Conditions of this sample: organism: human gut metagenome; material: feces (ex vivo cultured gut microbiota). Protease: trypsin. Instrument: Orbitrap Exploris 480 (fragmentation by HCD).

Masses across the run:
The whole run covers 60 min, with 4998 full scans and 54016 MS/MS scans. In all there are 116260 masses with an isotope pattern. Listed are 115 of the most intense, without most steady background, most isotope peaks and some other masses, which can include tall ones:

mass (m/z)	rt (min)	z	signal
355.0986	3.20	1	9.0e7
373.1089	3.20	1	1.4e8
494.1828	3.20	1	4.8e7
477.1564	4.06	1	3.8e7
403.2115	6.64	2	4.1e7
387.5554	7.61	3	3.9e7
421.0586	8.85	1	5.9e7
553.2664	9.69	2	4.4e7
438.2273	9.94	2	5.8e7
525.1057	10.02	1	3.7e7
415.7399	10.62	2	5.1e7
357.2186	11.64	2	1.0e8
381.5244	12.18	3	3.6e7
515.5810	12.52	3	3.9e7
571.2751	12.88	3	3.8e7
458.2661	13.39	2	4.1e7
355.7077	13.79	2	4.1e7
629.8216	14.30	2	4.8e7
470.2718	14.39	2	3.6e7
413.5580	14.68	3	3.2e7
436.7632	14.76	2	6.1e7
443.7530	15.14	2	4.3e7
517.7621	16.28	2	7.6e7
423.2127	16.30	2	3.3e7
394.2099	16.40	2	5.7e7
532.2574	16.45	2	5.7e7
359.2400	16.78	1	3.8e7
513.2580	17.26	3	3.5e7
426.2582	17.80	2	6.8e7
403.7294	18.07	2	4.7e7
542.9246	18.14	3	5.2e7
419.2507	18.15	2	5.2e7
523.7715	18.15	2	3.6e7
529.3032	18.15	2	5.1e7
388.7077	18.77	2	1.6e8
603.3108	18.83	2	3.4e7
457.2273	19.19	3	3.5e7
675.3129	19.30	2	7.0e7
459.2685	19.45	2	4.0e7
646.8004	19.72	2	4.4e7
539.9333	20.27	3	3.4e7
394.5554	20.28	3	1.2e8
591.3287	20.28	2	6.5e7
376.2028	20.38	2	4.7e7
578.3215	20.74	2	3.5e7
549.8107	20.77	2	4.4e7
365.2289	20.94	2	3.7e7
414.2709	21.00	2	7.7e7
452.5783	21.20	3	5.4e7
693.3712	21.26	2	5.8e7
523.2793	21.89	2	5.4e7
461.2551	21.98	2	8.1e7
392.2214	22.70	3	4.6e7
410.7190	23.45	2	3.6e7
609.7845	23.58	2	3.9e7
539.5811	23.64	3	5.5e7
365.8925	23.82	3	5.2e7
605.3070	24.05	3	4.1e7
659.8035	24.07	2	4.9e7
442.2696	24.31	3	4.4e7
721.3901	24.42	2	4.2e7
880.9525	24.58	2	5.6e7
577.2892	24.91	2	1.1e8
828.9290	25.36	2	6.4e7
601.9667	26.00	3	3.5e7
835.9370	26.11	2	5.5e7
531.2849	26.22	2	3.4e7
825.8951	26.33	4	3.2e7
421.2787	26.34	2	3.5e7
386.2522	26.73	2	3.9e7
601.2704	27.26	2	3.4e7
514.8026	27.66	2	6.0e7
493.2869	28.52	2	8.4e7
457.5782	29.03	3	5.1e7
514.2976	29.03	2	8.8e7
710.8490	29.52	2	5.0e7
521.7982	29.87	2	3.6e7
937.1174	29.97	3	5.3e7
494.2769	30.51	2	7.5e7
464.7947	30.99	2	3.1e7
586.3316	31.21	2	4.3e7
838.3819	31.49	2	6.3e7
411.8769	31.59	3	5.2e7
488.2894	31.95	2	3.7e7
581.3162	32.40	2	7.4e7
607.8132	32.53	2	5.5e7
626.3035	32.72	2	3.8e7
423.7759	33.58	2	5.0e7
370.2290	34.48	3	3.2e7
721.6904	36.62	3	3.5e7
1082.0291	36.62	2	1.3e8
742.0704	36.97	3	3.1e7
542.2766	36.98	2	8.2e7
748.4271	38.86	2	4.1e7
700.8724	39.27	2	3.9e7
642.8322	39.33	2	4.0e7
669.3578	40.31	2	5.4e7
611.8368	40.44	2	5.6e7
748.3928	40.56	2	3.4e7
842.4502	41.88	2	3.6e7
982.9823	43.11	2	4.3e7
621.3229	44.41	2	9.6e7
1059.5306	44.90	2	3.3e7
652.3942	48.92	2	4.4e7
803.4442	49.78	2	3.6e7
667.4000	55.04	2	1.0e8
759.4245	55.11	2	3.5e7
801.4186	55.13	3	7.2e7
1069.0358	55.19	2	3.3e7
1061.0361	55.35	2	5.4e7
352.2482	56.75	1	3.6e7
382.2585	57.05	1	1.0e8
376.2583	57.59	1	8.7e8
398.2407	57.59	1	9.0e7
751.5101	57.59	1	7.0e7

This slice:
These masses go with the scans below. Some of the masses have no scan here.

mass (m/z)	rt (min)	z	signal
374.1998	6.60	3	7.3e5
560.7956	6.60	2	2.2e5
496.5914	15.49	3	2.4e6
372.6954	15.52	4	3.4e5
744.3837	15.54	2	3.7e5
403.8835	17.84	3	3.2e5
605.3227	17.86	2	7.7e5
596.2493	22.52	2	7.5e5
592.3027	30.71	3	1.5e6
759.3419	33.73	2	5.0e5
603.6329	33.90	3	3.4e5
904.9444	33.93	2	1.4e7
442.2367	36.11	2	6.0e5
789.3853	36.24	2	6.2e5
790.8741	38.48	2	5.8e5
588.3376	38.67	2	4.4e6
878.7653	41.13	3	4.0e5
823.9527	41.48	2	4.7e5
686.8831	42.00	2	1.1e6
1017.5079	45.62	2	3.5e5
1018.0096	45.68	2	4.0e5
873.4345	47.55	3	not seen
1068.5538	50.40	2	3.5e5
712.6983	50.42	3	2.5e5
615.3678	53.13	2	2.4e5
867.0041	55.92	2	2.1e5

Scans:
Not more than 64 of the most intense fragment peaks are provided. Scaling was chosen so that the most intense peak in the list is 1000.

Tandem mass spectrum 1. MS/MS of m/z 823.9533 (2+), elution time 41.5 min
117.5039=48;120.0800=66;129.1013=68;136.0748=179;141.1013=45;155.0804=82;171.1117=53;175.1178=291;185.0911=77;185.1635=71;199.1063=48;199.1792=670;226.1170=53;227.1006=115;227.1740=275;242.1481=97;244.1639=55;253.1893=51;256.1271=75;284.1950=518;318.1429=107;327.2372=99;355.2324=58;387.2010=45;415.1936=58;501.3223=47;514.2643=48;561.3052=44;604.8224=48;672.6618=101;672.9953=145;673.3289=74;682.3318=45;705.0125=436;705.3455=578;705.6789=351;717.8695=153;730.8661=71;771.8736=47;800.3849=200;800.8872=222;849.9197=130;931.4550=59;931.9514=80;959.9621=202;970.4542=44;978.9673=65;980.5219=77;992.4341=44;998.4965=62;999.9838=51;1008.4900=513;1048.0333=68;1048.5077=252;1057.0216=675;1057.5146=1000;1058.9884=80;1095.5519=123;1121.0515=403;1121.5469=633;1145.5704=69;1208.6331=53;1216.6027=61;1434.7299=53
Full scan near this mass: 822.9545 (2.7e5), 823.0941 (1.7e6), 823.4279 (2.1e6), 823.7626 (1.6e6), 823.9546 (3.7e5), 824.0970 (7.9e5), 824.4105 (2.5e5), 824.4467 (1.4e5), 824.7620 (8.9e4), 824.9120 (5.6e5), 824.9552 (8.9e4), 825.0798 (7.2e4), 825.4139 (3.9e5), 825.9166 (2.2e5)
Assignments: 120.0800: imm(F) | 175.1178: y1 | 185.1635: a2 | 604.8224: y11 2+ | 682.3318: y6 | 717.8695: y13 2+ | 980.5219: y9 | 1095.5519: y10 | 1208.6331: y11 | 1434.7299: y13
Proposed peptide: VLPELN[Deamidated]GKLTGMAFR
Est. probability: 0.60
Other contenders: VIPELN[Deamidated]GKLTGMAFR, probability 0.15

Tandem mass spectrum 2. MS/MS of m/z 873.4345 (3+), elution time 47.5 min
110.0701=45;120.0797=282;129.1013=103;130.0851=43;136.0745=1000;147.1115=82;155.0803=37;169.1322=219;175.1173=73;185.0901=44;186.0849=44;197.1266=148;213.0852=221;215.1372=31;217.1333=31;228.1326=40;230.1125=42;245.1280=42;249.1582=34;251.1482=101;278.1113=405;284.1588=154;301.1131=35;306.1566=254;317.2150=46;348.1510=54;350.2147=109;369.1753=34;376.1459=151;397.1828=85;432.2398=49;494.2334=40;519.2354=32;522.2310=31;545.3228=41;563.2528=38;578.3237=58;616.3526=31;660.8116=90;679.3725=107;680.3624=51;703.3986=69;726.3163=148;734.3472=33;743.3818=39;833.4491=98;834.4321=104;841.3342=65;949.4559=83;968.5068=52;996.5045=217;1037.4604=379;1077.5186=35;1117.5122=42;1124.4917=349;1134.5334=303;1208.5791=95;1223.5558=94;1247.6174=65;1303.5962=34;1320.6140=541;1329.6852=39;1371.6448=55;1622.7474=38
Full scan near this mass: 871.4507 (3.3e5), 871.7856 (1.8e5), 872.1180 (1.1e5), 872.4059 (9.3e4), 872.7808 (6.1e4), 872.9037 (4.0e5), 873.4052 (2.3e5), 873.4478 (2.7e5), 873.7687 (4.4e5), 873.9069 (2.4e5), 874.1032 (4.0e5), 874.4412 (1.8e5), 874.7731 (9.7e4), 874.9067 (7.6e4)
Assignments: 110.0701: imm(H) | 129.1013: y1-H2O | 130.0851: y1-NH3 | 136.0745: imm(Y) | 147.1115: y1 | 251.1482: b2 | 301.1131: int(GQD) | 317.2150: y3 | 350.2147: b3 | 376.1459: int(YPD) | 432.2398: y4 | 545.3228: y5 | 578.3237: b5 | 616.3526: y6 | 679.3725: b6 | 703.3986: y7 | 833.4491: b8 | 834.4321: y8 | 949.4559: y9 | 968.5068: a9 | 996.5045: b9 | 1037.4604: b19 2+ | 1077.5186: y10 | 1117.5122: y11-NH3 | 1134.5334: y11 | 1208.5791: b11 | 1247.6174: y12 | 1371.6448: b12 | 1622.7474: y15
Proposed peptide: IHVLDTPGYPDYIGQDMSALDAVK
Est. probability: 0.99
Looks chimeric with: GGYFPVSPVDSFADMR/2 at m/z 872.90, with 175.1173: y1 | 278.1113: b3 | 306.1566: y2 | 522.2310: b5 | 726.3163: y6 | 1124.4917: y10 | 1223.5558: y11 | 1320.6140: y12

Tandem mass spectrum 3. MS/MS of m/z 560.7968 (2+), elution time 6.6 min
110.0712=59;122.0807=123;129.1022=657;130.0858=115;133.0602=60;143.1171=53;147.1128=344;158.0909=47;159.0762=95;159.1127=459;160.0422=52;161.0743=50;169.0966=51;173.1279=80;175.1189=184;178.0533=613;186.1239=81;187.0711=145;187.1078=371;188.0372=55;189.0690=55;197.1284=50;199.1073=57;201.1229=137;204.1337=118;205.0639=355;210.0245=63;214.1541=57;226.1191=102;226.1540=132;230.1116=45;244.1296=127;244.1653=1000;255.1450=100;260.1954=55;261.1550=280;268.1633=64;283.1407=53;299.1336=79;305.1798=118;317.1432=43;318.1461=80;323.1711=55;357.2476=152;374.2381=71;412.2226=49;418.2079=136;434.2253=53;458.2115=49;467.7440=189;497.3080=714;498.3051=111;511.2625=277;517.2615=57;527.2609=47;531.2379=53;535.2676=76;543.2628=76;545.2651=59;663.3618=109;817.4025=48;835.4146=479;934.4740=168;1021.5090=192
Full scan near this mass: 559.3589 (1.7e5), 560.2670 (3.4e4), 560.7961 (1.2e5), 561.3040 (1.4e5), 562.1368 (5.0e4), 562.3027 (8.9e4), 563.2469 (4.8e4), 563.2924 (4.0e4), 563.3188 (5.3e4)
Assignments: 129.1022: y1-H2O | 130.0858: y1-NH3 | 147.1128: y1 | 159.1127: a2 | 169.0966: b2-H2O | 186.1239: y2-H2O | 187.1078: b2 | 204.1337: y2 | 226.1191: int(SVG-H2O) | 244.1296: int(SVG) | 268.1633: b3-H2O | 305.1798: y3 | 418.2079: y8 2+ | 434.2253: y4 | 467.7440: y9 2+ | 511.2625: y10 2+ | 517.2615: y5-H2O | 535.2676: y5 | 663.3618: y6 | 817.4025: y8-H2O | 835.4146: y8 | 934.4740: y9 | 1021.5090: y10
Proposed peptide: VSVGDKTETGK
Est. probability: 0.99

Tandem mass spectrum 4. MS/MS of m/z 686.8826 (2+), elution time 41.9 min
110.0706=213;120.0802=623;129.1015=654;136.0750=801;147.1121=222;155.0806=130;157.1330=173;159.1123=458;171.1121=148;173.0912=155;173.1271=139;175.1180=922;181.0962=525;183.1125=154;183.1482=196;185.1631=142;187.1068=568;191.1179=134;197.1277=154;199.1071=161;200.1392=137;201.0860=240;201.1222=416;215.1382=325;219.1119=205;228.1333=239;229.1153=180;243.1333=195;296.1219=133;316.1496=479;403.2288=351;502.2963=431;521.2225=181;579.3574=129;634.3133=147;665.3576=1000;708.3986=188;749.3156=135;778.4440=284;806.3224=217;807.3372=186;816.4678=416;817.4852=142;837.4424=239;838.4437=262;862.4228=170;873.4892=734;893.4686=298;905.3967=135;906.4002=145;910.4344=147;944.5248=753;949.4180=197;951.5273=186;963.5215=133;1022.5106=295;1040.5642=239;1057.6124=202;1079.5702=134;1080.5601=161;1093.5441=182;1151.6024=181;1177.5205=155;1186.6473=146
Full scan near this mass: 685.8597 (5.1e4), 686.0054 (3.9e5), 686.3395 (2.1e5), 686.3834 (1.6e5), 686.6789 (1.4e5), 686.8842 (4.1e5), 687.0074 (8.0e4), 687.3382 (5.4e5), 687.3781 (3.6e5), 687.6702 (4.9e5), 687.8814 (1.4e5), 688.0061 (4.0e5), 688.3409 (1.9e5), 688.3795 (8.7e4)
Assignments: 120.0802: imm(F) | 159.1123: a2 | 175.1180: y1 | 187.1068: b2 | 316.1496: b3 | 816.4678: y7 | 873.4892: y8 | 944.5248: y9 | 1057.6124: y10 | 1186.6473: y11
Proposed peptide: SVEIAGPGFINLR
Est. probability: 0.95
Looks chimeric with: KGADM[Oxidation]ESAVAELEELYKR/3 at m/z 685.67, with 579.3574: y4 | 708.3986: y5 | 837.4424: y6 | 905.3967: b9 | 1079.5702: y8

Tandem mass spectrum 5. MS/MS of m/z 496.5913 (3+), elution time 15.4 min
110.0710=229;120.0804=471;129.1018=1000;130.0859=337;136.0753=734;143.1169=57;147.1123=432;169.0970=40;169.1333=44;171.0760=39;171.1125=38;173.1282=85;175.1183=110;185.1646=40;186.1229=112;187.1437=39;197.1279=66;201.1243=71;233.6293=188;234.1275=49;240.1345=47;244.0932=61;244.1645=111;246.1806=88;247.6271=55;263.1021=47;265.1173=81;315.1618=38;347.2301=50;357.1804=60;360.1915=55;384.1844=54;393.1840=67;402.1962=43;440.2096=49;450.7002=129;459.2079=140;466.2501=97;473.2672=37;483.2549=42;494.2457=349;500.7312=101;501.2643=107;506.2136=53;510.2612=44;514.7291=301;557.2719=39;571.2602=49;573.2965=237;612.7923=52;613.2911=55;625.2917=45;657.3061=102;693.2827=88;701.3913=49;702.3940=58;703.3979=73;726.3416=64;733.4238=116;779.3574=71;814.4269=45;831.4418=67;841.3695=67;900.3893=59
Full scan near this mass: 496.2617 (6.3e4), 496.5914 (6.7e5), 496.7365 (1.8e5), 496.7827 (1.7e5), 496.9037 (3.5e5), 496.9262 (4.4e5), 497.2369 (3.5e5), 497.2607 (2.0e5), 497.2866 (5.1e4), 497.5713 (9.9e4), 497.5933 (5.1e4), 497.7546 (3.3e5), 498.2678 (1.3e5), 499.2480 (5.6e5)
Assignments: 110.0710: imm(H) | 129.1018: y1-H2O | 130.0859: y1-NH3 | 136.0753: imm(Y) | 147.1123: y1 | 173.1282: int(TV-CO) | 201.1243: int(TV) | 244.0932: int(QD) | 246.1806: y2 | 247.6271: b4 2+ | 347.2301: y3 | 384.1844: b6-H2O 2+ | 393.1840: b6 2+ | 450.7002: b7 2+ | 466.2501: a4 | 494.2457: b4 | 506.2136: b8-NH3 2+ | 514.7291: b8 2+ | 612.7923: b10-H2O 2+ | 613.2911: b10-NH3 2+ | 657.3061: b5 | 703.3979: y6 | 814.4269: y7-NH3 | 831.4418: y7 | 900.3893: b7
Proposed peptide: AREHYQDQLTVK
Est. probability: 0.99

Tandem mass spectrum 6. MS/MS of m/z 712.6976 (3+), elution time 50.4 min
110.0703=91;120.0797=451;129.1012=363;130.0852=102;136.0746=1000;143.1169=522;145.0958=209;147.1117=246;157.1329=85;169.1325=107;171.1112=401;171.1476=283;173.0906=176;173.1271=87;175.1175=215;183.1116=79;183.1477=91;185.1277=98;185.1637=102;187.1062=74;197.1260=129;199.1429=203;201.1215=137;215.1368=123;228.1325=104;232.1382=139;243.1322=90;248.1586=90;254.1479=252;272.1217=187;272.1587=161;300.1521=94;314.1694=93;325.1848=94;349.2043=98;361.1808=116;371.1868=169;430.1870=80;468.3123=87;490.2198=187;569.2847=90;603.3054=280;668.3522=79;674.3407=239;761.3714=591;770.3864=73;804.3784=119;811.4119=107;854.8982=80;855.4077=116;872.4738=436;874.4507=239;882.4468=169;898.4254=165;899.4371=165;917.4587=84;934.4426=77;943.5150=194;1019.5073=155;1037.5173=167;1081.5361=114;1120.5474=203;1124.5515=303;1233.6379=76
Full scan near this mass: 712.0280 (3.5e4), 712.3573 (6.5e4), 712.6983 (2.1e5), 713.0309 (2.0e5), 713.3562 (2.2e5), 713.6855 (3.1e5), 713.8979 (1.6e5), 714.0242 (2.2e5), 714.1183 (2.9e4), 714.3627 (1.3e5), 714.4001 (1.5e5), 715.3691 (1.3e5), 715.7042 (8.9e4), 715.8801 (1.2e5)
Assignments: 136.0746: imm(Y) | 171.1476: a2 | 175.1175: y1 | 199.1429: b2 | 228.1325: int(GVA) | 232.1382: y2 | 272.1217: int(VDG) | 314.1694: b3 | 361.1808: y3 | 371.1868: b4 | 430.1870: int(ATQE) | 490.2198: y4 | 603.3054: y5 | 674.3407: y6 | 761.3714: y7 | 770.3864: b8 | 874.4507: y8 | 899.4371: b9 | 1019.5073: y9-H2O | 1037.5173: y9 | 1081.5361: b11-H2O | 1124.5515: y10
Proposed peptide: VVDGVATQEISYLSAIEEGR
Est. probability: 0.99
Looks chimeric with: GLTASTGMDALTHAIEGYTTK/3 at m/z 713.35, with 147.1117: y1 | 171.1112: b2 | 248.1586: y2 | 272.1587: b3 | 349.2043: y3 | 569.2847: y5 | 811.4119: y7 | 882.4468: y8 | 1120.5474: y10 | 1233.6379: y11

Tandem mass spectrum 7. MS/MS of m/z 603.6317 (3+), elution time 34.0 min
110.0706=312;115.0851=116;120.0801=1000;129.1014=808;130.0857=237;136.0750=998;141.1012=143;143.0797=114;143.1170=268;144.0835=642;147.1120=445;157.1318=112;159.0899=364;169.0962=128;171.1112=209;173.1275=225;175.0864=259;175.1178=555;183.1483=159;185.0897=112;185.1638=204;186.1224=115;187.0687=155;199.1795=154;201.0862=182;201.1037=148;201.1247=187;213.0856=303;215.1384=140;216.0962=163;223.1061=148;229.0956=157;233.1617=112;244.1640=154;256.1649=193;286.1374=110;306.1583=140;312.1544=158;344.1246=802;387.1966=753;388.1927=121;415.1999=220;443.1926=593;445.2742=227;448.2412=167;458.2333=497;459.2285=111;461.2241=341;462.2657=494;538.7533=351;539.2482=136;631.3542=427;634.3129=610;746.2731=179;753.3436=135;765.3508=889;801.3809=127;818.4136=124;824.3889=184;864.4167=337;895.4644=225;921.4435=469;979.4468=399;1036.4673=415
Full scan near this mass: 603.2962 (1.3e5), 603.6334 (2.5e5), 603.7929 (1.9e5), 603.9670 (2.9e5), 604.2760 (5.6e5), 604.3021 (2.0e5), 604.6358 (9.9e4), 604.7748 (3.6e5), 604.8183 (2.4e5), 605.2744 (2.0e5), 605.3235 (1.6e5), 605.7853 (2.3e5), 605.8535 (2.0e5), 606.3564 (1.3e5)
Assignments: 129.1014: y1-H2O | 130.0857: y1-NH3 | 136.0750: imm(Y) | 147.1120: y1 | 159.0899: imm(W) | 223.1061: a2 | 445.2742: y5 | 631.3542: y6
Proposed peptide: YSNTPTATENVWGAGLK
Est. probability: 0.60

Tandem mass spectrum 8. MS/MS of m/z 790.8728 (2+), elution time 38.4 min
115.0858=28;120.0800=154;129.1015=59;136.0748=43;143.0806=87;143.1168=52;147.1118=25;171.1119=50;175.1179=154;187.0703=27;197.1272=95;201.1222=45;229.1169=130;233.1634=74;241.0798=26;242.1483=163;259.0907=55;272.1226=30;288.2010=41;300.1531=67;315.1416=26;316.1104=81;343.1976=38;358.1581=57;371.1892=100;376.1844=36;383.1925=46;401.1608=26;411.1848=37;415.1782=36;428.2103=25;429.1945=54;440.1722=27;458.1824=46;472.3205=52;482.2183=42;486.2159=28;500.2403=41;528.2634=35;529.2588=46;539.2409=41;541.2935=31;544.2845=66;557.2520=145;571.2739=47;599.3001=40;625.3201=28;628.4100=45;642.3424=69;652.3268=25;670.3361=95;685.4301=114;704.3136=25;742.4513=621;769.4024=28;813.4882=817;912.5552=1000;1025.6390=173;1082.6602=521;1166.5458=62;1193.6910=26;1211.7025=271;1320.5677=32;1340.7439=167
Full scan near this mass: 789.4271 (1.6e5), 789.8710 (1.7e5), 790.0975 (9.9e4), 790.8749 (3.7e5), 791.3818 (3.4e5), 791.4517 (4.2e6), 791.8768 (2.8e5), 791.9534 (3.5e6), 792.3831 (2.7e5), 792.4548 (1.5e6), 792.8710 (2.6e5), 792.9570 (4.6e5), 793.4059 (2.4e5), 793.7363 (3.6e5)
Assignments: 120.0800: imm(F) | 129.1015: y1-H2O | 147.1118: y1 | 233.1634: a2 | 376.1844: b3 | 544.2845: y4 | 704.3136: y5 | 1320.5677: y11
Proposed peptide: FLDATTDIC[Carbamidomethyl]PNWK
Est. probability: 0.90

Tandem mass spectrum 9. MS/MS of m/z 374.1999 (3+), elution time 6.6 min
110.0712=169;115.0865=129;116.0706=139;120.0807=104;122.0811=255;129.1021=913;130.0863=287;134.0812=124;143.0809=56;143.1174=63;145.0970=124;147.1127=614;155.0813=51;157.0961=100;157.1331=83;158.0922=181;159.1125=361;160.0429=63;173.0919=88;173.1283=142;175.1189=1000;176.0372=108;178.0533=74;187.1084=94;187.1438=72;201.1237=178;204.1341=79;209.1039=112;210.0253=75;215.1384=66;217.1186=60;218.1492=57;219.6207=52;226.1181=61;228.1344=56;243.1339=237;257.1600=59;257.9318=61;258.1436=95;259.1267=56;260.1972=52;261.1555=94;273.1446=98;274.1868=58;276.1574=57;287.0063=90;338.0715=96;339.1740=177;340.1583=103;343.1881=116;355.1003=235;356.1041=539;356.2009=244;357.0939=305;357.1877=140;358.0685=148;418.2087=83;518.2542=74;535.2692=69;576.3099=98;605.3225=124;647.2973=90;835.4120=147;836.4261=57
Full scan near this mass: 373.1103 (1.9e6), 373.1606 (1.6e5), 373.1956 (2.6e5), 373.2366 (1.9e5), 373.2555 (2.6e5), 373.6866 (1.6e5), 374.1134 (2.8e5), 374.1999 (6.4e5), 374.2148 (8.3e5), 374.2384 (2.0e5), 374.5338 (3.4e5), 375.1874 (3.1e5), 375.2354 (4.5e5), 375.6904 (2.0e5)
The same neutral mass as scan 3, at another charge and at about the same time. The peaks in common include scan 3's b2, y1, y2, y5, y8 and y8 2+.
Assignments: 129.1021: y1-H2O | 130.0863: y1-NH3 | 147.1127: y1 | 159.1125: a2 | 187.1084: b2 | 204.1341: y2 | 209.1039: y4-NH3 2+ | 418.2087: y8 2+ | 535.2692: y5 | 835.4120: y8
Proposed peptide: VSVGDKTETGK
Est. probability: 0.99

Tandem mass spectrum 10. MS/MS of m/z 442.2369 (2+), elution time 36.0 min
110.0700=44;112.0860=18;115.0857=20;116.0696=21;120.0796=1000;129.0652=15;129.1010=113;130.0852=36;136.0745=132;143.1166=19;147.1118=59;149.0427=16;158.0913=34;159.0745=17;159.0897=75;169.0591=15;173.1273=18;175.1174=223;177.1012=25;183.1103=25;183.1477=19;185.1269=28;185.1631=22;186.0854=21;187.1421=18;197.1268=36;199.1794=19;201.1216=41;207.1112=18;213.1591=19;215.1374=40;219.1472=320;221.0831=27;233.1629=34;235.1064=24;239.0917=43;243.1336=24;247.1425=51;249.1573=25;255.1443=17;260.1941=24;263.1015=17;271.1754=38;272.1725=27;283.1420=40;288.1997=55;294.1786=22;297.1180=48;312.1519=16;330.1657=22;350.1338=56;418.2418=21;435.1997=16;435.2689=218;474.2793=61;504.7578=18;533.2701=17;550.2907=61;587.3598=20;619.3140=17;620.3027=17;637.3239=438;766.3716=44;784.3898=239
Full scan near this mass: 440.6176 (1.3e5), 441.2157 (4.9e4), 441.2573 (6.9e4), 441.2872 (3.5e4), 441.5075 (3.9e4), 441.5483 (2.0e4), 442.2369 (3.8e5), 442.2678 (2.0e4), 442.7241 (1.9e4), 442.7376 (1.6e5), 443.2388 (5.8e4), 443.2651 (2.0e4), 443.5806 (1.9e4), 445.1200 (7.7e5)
Assignments: 112.0860: imm(R-NH3) | 120.0796: imm(F) | 158.0913: y1-NH3 | 175.1174: y1 | 207.1112: int(FS-CO) | 219.1472: a2 | 235.1064: int(FS) | 247.1425: b2 | 263.1015: int(DF) | 271.1754: y2-NH3 | 288.1997: y2 | 350.1338: int(FSD) | 418.2418: y3-NH3 | 435.2689: y3 | 533.2701: y4-NH3 | 550.2907: y4 | 619.3140: y5-H2O | 620.3027: y5-NH3 | 637.3239: y5 | 784.3898: y6
Proposed peptide: VFSDFLR
Est. probability: 0.98

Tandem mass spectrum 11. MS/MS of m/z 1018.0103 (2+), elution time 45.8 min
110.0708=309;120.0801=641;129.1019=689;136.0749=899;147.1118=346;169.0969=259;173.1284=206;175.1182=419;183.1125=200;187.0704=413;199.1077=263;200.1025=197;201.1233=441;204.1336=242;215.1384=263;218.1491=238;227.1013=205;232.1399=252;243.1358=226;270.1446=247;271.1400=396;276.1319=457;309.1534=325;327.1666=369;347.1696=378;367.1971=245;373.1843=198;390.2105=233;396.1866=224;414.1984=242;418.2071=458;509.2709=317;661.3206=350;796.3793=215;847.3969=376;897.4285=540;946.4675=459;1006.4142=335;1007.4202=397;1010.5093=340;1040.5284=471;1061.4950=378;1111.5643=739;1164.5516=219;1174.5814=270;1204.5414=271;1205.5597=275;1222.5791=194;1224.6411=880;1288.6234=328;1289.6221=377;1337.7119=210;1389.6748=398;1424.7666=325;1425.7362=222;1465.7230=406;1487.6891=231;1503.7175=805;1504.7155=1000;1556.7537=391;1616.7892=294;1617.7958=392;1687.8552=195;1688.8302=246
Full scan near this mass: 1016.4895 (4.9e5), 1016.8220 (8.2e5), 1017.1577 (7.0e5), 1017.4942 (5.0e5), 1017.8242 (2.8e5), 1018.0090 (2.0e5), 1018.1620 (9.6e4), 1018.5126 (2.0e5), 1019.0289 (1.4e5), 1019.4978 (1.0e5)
Assignments: 120.0801: imm(F) | 175.1182: y1 | 200.1025: int(GAA) | 232.1399: y2 | 271.1400: int(NVG) | 276.1319: b3 | 347.1696: b4 | 373.1843: int(VWS) | 390.2105: a5 | 418.2071: b5 | 661.3206: y6 | 847.3969: y7 | 946.4675: y8 | 1061.4950: y9 | 1174.5814: y10 | 1288.6234: y11 | 1289.6221: y11 13C | 1389.6748: y12 | 1503.7175: y13 | 1504.7155: y13 13C | 1616.7892: y14 | 1617.7958: y14 13C | 1687.8552: y15
Proposed peptide: FGAAAINTNLDVWSENVGR as its M+1 isotope
Est. probability: 0.98

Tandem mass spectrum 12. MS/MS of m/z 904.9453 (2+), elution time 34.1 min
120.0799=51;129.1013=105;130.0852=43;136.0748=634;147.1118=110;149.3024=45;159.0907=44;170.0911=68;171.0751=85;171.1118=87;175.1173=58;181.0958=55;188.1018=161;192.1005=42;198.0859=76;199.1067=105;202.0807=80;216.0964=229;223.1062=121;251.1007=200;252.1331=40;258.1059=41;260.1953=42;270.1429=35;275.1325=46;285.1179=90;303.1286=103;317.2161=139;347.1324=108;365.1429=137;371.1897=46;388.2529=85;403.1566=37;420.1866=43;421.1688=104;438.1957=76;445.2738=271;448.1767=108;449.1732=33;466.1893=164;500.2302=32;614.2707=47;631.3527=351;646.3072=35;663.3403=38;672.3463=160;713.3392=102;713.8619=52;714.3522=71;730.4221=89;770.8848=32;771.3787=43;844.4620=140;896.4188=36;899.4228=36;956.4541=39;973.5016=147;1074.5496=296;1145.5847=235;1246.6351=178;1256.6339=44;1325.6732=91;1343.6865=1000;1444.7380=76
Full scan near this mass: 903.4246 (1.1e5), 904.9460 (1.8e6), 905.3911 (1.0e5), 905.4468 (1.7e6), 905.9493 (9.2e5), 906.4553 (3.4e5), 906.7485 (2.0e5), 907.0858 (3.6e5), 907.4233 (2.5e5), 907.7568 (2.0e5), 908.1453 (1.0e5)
Assignments: 129.1013: y1-H2O | 130.0852: y1-NH3 | 136.0748: imm(Y) | 147.1118: y1 | 159.0907: imm(W) | 171.1118: int(GL) | 181.0958: int(TP-H2O) | 188.1018: int(NT-CO) | 198.0859: int(NT-H2O) | 199.1067: int(TP) | 202.0807: int(SN) | 216.0964: int(NT) | 223.1062: a2 | 251.1007: b2 | 252.1331: int(PTA-H2O) | 260.1953: y2 | 270.1429: int(PTA) | 285.1179: int(SNT-H2O) | 303.1286: int(SNT) | 317.2161: y3 | 347.1324: b3-H2O | 365.1429: b3 | 371.1897: int(TPTA) | 388.2529: y4 | 438.1957: a4 | 445.2738: y5 | 448.1767: b4-H2O | 466.1893: b4 | 500.2302: int(PTATE) | 614.2707: int(PTATEN) | 631.3527: y6 | 663.3403: y13-H2O 2+ | 672.3463: y13 2+ | 713.8619: y14-H2O 2+ | 714.3522: y14-NH3 2+ | 730.4221: y7 | 770.8848: y15-H2O 2+ | 771.3787: y15-NH3 2+ | 844.4620: y8 | 896.4188: precursor-NH3 2+ | 973.5016: y9 | 1074.5496: y10 | 1145.5847: y11 | 1246.6351: y12 | 1325.6732: y13-H2O | 1343.6865: y13 | 1444.7380: y14
Proposed peptide: YSNTPTATENVWGAGLK
Est. probability: 0.99

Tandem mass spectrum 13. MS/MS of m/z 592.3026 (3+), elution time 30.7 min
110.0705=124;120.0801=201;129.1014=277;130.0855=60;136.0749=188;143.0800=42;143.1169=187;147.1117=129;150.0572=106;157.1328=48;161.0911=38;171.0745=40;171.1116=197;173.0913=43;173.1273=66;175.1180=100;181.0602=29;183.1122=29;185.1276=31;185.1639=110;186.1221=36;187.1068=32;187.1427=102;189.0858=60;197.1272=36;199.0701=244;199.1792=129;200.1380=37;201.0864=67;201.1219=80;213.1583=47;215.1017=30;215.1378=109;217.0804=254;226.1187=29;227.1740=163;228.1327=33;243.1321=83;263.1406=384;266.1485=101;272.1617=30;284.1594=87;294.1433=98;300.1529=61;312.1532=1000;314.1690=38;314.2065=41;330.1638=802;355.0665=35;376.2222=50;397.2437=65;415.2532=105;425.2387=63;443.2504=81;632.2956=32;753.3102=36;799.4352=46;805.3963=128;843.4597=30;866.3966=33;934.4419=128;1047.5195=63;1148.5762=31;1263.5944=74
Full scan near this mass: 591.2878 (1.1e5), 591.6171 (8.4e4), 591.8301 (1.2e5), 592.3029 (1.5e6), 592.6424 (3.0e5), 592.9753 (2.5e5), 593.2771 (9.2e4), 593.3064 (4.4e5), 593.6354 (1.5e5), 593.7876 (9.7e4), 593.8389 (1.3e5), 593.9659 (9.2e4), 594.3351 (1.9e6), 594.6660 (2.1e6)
Assignments: 129.1014: y1-H2O | 130.0855: y1-NH3 | 143.1169: a2 | 147.1117: y1 | 171.1116: b2 | 200.1380: y2-H2O | 201.1219: y2-NH3 | 272.1617: a3 | 300.1529: b3 | 376.2222: y4 | 632.2956: y12 2+ | 805.3963: y8 | 934.4419: y9 | 1047.5195: y10 | 1148.5762: y11 | 1263.5944: y12
Proposed peptide: VAELVDTLEGDEKTGAK
Est. probability: 0.90

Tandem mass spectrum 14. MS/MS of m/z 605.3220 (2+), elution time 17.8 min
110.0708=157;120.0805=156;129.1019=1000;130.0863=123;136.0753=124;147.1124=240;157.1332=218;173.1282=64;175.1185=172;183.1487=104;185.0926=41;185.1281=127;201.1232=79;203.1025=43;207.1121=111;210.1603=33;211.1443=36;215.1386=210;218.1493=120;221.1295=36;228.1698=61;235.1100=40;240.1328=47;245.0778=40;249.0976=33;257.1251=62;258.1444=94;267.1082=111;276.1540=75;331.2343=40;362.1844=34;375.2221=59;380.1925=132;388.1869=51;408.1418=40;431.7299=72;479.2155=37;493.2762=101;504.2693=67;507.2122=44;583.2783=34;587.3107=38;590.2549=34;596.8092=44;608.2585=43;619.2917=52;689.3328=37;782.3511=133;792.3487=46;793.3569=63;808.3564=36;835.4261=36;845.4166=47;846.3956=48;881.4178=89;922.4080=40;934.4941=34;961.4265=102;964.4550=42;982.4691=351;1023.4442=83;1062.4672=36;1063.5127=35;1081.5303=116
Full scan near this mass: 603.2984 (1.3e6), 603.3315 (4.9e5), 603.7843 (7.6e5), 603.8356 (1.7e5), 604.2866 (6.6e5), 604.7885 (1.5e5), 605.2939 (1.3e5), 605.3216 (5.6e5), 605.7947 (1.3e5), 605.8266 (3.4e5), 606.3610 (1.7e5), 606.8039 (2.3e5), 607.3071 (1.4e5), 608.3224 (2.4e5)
Assignments: 129.1019: y1-H2O | 130.0863: y1-NH3 | 136.0753: imm(Y) | 147.1124: y1 | 210.1603: b2-H2O | 211.1443: b2-NH3 | 228.1698: b2 | 258.1444: y2-H2O | 276.1540: y2 | 375.2221: y3 | 408.1418: int(YDE) | 479.2155: int(TVYD) | 504.2693: y4 | 596.8092: precursor-NH3 2+ | 619.2917: y5 | 782.3511: y6 | 835.4261: b7 | 881.4178: y7 | 934.4941: b8 | 964.4550: y8-H2O | 982.4691: y8 | 1063.5127: b9 | 1081.5303: y9
Proposed peptide: KVTVYDEVEK
Est. probability: 0.99

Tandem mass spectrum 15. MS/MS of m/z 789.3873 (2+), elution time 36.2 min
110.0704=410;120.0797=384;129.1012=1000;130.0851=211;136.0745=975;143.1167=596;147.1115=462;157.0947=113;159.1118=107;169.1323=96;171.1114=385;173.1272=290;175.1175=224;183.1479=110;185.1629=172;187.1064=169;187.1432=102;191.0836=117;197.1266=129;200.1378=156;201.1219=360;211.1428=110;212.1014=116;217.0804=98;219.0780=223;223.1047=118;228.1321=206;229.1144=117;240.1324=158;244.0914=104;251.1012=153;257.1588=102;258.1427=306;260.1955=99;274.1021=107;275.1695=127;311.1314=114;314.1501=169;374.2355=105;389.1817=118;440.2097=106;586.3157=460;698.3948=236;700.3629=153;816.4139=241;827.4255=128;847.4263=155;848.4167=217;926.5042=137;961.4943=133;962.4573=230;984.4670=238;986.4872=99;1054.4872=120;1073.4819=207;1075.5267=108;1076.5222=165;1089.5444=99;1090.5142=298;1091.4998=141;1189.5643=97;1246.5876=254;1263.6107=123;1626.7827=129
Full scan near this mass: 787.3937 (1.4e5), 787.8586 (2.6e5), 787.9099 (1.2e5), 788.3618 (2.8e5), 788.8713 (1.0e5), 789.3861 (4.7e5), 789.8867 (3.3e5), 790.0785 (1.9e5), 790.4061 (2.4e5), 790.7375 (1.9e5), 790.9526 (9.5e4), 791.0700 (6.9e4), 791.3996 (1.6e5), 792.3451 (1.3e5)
Assignments: 120.0797: imm(F) | 129.1012: y1-H2O | 130.0851: y1-NH3 | 147.1115: y1 | 191.0836: a2 | 219.0780: b2 | 257.1588: y2-H2O | 258.1427: y2-NH3 | 275.1695: y2 | 314.1501: b3-H2O | 374.2355: y3 | 389.1817: b4 | 440.2097: int(PDVQ) | 586.3157: y5 | 700.3629: y6 | 847.4263: y7 | 962.4573: y8 | 1073.4819: y9-NH3 | 1090.5142: y9 | 1189.5643: y10 | 1246.5876: y11
Proposed peptide: MSLGVQDFNPDVQK
Est. probability: 0.99

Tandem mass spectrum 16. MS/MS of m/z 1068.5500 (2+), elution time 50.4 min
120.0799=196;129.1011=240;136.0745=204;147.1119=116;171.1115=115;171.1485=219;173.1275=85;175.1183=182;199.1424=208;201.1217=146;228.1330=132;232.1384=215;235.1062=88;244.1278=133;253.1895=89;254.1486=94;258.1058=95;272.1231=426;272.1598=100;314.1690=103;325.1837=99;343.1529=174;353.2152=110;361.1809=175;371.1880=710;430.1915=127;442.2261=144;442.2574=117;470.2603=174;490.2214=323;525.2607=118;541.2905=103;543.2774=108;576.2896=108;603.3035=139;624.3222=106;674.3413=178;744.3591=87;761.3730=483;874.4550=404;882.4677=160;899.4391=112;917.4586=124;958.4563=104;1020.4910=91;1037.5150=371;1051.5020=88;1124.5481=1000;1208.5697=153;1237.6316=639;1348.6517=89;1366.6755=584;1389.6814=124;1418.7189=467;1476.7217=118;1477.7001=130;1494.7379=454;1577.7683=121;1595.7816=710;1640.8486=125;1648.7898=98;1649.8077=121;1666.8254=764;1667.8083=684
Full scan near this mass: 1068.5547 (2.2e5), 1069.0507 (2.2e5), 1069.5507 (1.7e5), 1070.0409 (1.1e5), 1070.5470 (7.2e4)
Same neutral mass as scan 6, in a different charge state and at about the same time. Shared peaks include that scan's y3, y4, y5, y6, y7, y8, y9 and y10.
Assignments: 136.0745: imm(Y) | 171.1115: int(VA) | 171.1485: a2 | 173.1275: int(IS-CO) | 175.1183: y1 | 199.1424: b2 | 201.1217: int(IS) | 228.1330: int(GVA) | 232.1384: y2 | 254.1486: int(VAT-H2O) | 258.1058: int(QE) | 272.1231: int(VDG) | 272.1598: int(VAT) | 314.1690: b3 | 361.1809: y3 | 371.1880: b4 | 430.1915: int(ATQE) | 470.2603: b5 | 490.2214: y4 | 541.2905: b6 | 603.3035: y5 | 624.3222: b7-H2O | 674.3413: y6 | 761.3730: y7 | 874.4550: y8 | 899.4391: b9 | 1020.4910: y9-NH3 | 1037.5150: y9 | 1124.5481: y10 | 1237.6316: y11 | 1348.6517: y12-H2O | 1366.6755: y12 | 1476.7217: y13-H2O | 1477.7001: y13-NH3 | 1494.7379: y13 | 1577.7683: y14-H2O | 1595.7816: y14 | 1648.7898: y15-H2O | 1666.8254: y15
Proposed peptide: VVDGVATQEISYLSAIEEGR
Est. probability: 0.99

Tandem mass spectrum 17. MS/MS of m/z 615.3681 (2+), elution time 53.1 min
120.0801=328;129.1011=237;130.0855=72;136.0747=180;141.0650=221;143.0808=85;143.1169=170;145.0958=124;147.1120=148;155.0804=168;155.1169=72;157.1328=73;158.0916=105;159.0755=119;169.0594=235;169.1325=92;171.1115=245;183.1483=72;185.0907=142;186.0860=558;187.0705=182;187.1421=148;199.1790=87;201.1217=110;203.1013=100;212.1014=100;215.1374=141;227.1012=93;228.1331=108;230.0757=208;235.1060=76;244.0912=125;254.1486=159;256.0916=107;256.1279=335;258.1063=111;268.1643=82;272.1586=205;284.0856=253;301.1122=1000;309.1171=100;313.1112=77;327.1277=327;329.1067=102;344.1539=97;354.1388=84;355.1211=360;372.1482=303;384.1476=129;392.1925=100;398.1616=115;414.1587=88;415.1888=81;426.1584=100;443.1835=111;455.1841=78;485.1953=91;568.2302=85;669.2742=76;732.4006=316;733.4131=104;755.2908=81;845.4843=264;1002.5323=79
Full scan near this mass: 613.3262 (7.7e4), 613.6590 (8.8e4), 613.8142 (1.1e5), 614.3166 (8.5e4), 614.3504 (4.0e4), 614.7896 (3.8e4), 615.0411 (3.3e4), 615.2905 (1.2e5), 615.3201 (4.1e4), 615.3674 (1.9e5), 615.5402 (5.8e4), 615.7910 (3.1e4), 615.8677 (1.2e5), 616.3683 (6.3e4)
Assignments: 129.1011: y1-H2O | 130.0855: y1-NH3 | 143.1169: a2 | 147.1120: y1 | 171.1115: b2 | 254.1486: b3-H2O | 272.1586: b3 | 392.1925: y3 | 732.4006: y7 | 845.4843: y8
Proposed peptide: VATLLGGLLNMK
Est. probability: 0.99

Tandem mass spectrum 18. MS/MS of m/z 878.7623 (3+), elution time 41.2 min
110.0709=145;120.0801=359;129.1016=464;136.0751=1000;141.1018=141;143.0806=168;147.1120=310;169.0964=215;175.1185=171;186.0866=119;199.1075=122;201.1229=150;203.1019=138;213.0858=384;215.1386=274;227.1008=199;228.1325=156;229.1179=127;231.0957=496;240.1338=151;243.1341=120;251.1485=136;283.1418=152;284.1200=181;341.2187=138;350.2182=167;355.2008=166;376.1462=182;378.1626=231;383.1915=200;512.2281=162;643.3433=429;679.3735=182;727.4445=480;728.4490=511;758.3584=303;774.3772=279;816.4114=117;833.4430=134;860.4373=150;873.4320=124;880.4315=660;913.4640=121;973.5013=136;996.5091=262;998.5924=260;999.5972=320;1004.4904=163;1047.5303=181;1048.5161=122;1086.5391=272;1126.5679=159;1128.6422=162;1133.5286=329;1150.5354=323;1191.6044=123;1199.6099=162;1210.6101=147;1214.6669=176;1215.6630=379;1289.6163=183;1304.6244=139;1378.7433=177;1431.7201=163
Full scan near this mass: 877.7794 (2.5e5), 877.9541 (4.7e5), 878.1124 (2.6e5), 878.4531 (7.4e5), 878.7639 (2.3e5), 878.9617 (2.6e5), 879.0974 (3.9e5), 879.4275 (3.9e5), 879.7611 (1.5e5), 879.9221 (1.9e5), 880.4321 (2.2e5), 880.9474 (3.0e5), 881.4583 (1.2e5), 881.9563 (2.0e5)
Against scan 2, this peptide measures about 15.98 Da heavier. Shared peaks include that scan's b2, b3, b6, b8, b9 and y1. Shifted by that mass: that scan's y11 to 1150.5354.
Assignments: 110.0709: imm(H) | 129.1016: y1-H2O | 136.0751: imm(Y) | 147.1120: y1 | 251.1485: b2 | 350.2182: b3 | 679.3735: b6 | 833.4430: b8 | 996.5091: b9 | 1086.5391: y11-CH4SO | 1150.5354: y11
Proposed peptide: IHVLDTPGYPDYIGQDM[Oxidation]SALDAVK
Est. probability: 0.90
Looks chimeric with: TEFYSEGTIPLQTLR/2 at m/z 877.96, with 175.1185: y1 | 231.0957: b2 | 378.1626: b3 | 727.4445: y6 | 998.5924: y9 | 1214.6669: y11

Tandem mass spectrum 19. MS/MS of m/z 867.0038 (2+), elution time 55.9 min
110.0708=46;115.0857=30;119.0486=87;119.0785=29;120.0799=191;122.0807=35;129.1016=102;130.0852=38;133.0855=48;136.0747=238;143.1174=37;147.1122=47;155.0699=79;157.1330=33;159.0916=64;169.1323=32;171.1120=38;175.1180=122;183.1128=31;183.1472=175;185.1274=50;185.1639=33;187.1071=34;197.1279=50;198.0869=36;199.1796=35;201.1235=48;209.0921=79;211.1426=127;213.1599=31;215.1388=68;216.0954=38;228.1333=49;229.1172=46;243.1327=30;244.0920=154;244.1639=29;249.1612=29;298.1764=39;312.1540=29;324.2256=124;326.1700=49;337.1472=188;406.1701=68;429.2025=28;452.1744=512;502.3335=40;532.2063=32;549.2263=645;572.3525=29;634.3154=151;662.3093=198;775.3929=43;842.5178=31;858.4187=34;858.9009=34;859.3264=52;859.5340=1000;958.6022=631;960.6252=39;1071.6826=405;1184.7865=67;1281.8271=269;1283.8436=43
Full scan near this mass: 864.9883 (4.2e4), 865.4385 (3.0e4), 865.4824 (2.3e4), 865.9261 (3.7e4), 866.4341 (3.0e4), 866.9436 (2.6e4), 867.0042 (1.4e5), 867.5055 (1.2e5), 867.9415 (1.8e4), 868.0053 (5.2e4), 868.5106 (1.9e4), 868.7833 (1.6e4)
Assignments: 120.0799: imm(F) | 169.1323: int(VP-CO) | 175.1180: y1 | 183.1472: int(PL-CO) | 185.1639: int(LV-CO) | 197.1279: int(VP) | 209.0921: b2 | 211.1426: int(PL) | 213.1599: int(LV) | 215.1388: int(TL) | 216.0954: int(QD-CO) | 244.0920: int(QD) | 324.2256: int(PLL) | 326.1700: int(DPL) | 337.1472: b3 | 452.1744: b4 | 502.3335: y4 | 532.2063: b5-NH3 | 549.2263: b5 | 634.3154: a6 | 662.3093: b6 | 775.3929: b7 | 859.5340: y7 | 958.6022: y8 | 1071.6826: y9 | 1281.8271: y11
Proposed peptide: [Gln->pyro-Glu]-QPQDPLLVPLFTLIR
Est. probability: 0.99

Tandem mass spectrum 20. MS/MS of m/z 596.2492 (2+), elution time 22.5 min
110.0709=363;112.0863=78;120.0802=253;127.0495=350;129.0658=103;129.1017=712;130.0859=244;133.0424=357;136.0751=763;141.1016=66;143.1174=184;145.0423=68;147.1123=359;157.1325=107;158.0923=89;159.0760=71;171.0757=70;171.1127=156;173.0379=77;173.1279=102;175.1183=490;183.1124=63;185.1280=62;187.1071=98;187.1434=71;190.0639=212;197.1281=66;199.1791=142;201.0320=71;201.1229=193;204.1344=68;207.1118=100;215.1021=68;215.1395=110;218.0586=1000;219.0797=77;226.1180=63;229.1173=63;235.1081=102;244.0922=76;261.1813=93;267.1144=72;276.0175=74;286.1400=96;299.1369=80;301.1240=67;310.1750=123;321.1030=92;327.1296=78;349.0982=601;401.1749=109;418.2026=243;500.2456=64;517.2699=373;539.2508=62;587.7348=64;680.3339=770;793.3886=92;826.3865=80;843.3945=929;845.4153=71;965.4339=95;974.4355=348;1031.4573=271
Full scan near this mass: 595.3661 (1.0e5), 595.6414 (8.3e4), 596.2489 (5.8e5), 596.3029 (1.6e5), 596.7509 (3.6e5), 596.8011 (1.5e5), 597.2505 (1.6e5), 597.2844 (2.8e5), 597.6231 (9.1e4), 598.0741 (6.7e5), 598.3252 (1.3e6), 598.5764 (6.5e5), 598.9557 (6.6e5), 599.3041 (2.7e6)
Assignments: 112.0863: imm(R-NH3) | 133.0424: a1 | 136.0751: imm(Y) | 158.0923: y1-NH3 | 175.1183: y1 | 190.0639: a2 | 218.0586: b2 | 244.0922: int(NE) | 299.1369: int(YY-CO) | 321.1030: a3 | 327.1296: int(YY) | 349.0982: b3 | 401.1749: y3-NH3 | 418.2026: y3 | 500.2456: y4-NH3 | 517.2699: y4 | 587.7348: precursor-NH3 2+ | 680.3339: y5 | 843.3945: y6 | 974.4355: y7 | 1031.4573: y8
Proposed peptide: C[Carbamidomethyl]GMYYVNER
Est. probability: 0.99

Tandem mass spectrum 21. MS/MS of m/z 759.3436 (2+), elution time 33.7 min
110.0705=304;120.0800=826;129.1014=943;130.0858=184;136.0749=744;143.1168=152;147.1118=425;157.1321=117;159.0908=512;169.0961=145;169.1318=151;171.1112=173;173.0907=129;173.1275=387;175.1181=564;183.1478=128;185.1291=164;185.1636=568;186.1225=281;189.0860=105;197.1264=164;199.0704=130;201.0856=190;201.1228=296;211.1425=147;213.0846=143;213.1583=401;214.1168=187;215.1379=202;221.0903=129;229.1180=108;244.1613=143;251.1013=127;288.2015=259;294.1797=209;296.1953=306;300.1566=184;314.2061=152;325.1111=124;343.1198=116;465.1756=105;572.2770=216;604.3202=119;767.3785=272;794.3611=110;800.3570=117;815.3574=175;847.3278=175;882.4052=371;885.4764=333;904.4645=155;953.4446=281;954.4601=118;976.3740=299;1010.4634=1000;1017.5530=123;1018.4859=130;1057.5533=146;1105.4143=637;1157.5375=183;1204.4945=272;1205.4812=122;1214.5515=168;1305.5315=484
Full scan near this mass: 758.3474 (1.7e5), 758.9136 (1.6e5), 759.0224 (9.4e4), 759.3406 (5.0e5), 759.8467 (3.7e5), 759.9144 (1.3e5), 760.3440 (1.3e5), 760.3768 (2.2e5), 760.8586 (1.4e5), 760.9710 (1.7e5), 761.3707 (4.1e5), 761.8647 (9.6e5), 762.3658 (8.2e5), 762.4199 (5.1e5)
Assignments: 120.0800: imm(F) | 136.0749: imm(Y) | 175.1181: y1 | 189.0860: a2 | 199.0704: b2-H2O | 288.2015: y2 | 343.1198: b4-H2O | 604.3202: y5 | 767.3785: y6 | 882.4052: y7 | 953.4446: y8 | 1010.4634: y9 | 1157.5375: y10 | 1214.5515: y11
Proposed peptide: ESSGFGADYNAMIR
Est. probability: 0.99

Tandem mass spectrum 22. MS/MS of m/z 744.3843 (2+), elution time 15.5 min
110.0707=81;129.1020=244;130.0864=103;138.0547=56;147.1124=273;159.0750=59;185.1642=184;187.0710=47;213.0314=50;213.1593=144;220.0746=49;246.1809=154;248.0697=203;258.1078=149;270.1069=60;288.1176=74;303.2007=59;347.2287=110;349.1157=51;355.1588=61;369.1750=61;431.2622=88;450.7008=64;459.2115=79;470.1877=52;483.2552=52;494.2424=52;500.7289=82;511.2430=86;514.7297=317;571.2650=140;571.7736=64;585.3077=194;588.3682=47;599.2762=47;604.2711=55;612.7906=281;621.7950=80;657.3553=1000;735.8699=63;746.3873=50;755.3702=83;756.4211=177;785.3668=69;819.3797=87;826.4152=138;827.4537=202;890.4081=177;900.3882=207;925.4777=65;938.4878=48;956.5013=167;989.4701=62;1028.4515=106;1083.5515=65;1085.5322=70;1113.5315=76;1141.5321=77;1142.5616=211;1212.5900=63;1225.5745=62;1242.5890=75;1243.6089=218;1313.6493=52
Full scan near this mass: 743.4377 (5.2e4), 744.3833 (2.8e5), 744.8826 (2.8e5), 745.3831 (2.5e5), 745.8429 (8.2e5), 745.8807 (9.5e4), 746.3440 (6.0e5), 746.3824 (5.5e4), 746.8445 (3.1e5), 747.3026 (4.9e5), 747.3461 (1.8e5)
Same neutral mass as scan 5, in a different charge state and at about the same time. The peaks in common include scan 5's b4, b7, b7 2+, b8 2+, y1, y2 and y3.
Assignments: 110.0707: imm(H) | 129.1020: y1-H2O | 130.0864: y1-NH3 | 147.1124: y1 | 246.1809: y2 | 347.2287: y3 | 450.7008: b7 2+ | 494.2424: b4 | 514.7297: b8 2+ | 571.2650: b9 2+ | 588.3682: y5 | 612.7906: b10-H2O 2+ | 621.7950: b10 2+ | 735.8699: precursor-NH3 2+ | 785.3668: b6 | 900.3882: b7 | 1028.4515: b8 | 1141.5321: b9 | 1242.5890: b10
Proposed peptide: AREHYQDQLTVK
Est. probability: 0.99

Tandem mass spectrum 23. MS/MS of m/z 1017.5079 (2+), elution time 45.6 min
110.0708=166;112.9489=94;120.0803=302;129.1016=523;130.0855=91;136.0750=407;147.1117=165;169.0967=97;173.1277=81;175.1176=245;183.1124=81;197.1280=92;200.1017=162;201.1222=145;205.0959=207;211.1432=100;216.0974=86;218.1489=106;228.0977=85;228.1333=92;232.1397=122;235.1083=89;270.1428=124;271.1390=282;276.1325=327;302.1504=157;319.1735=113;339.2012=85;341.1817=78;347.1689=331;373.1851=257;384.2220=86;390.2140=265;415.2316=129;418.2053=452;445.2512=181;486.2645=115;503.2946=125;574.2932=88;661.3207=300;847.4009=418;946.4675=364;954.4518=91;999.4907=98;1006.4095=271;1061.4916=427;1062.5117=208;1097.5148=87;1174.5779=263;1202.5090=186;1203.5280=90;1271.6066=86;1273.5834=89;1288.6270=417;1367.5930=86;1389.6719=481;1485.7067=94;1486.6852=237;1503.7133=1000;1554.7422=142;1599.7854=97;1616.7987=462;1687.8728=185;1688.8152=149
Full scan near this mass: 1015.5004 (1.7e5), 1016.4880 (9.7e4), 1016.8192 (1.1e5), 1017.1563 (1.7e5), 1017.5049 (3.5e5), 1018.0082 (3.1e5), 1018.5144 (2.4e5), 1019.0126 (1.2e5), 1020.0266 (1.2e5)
Assignments: 120.0803: imm(F) | 175.1176: y1 | 200.1017: int(GAA) | 205.0959: b2 | 216.0974: int(NT) | 228.1333: int(IN) | 232.1397: y2 | 271.1390: int(NVG) | 276.1325: b3 | 319.1735: a4 | 347.1689: b4 | 373.1851: int(VWS) | 390.2140: a5 | 418.2053: b5 | 445.2512: y4 | 574.2932: y5 | 661.3207: y6 | 847.4009: y7 | 946.4675: y8 | 1061.4916: y9 | 1174.5779: y10 | 1271.6066: y11-NH3 | 1288.6270: y11 | 1389.6719: y12 | 1485.7067: y13-H2O | 1486.6852: y13-NH3 | 1503.7133: y13 | 1599.7854: y14-NH3 | 1616.7987: y14
Proposed peptide: FGAAAINTNLDVWSENVGR
Est. probability: 0.99

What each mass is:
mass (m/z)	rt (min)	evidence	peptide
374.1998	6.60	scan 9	VSVGDKTETGK
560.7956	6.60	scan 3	VSVGDKTETGK
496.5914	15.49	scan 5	AREHYQDQLTVK
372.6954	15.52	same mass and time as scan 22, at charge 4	AREHYQDQLTVK
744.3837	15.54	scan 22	AREHYQDQLTVK
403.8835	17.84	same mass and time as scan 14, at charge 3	KVTVYDEVEK
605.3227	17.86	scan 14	KVTVYDEVEK
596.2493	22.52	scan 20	C[Carbamidomethyl]GMYYVNER
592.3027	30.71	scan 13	VAELVDTLEGDEKTGAK
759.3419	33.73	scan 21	ESSGFGADYNAMIR
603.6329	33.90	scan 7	YSNTPTATENVWGAGLK (uncertain)
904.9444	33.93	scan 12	YSNTPTATENVWGAGLK
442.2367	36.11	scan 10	VFSDFLR
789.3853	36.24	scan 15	MSLGVQDFNPDVQK
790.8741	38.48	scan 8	FLDATTDIC[Carbamidomethyl]PNWK
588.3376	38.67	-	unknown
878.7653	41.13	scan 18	IHVLDTPGYPDYIGQDM[Oxidation]SALDAVK
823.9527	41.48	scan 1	VLPELN[Deamidated]GKLTGMAFR (uncertain)
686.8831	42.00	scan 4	SVEIAGPGFINLR
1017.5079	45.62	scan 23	FGAAAINTNLDVWSENVGR
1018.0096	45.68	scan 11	FGAAAINTNLDVWSENVGR as its M+1 isotope
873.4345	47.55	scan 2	IHVLDTPGYPDYIGQDMSALDAVK
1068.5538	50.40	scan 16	VVDGVATQEISYLSAIEEGR
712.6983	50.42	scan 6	VVDGVATQEISYLSAIEEGR
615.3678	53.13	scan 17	VATLLGGLLNMK
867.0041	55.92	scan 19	[Gln->pyro-Glu]-QPQDPLLVPLFTLIR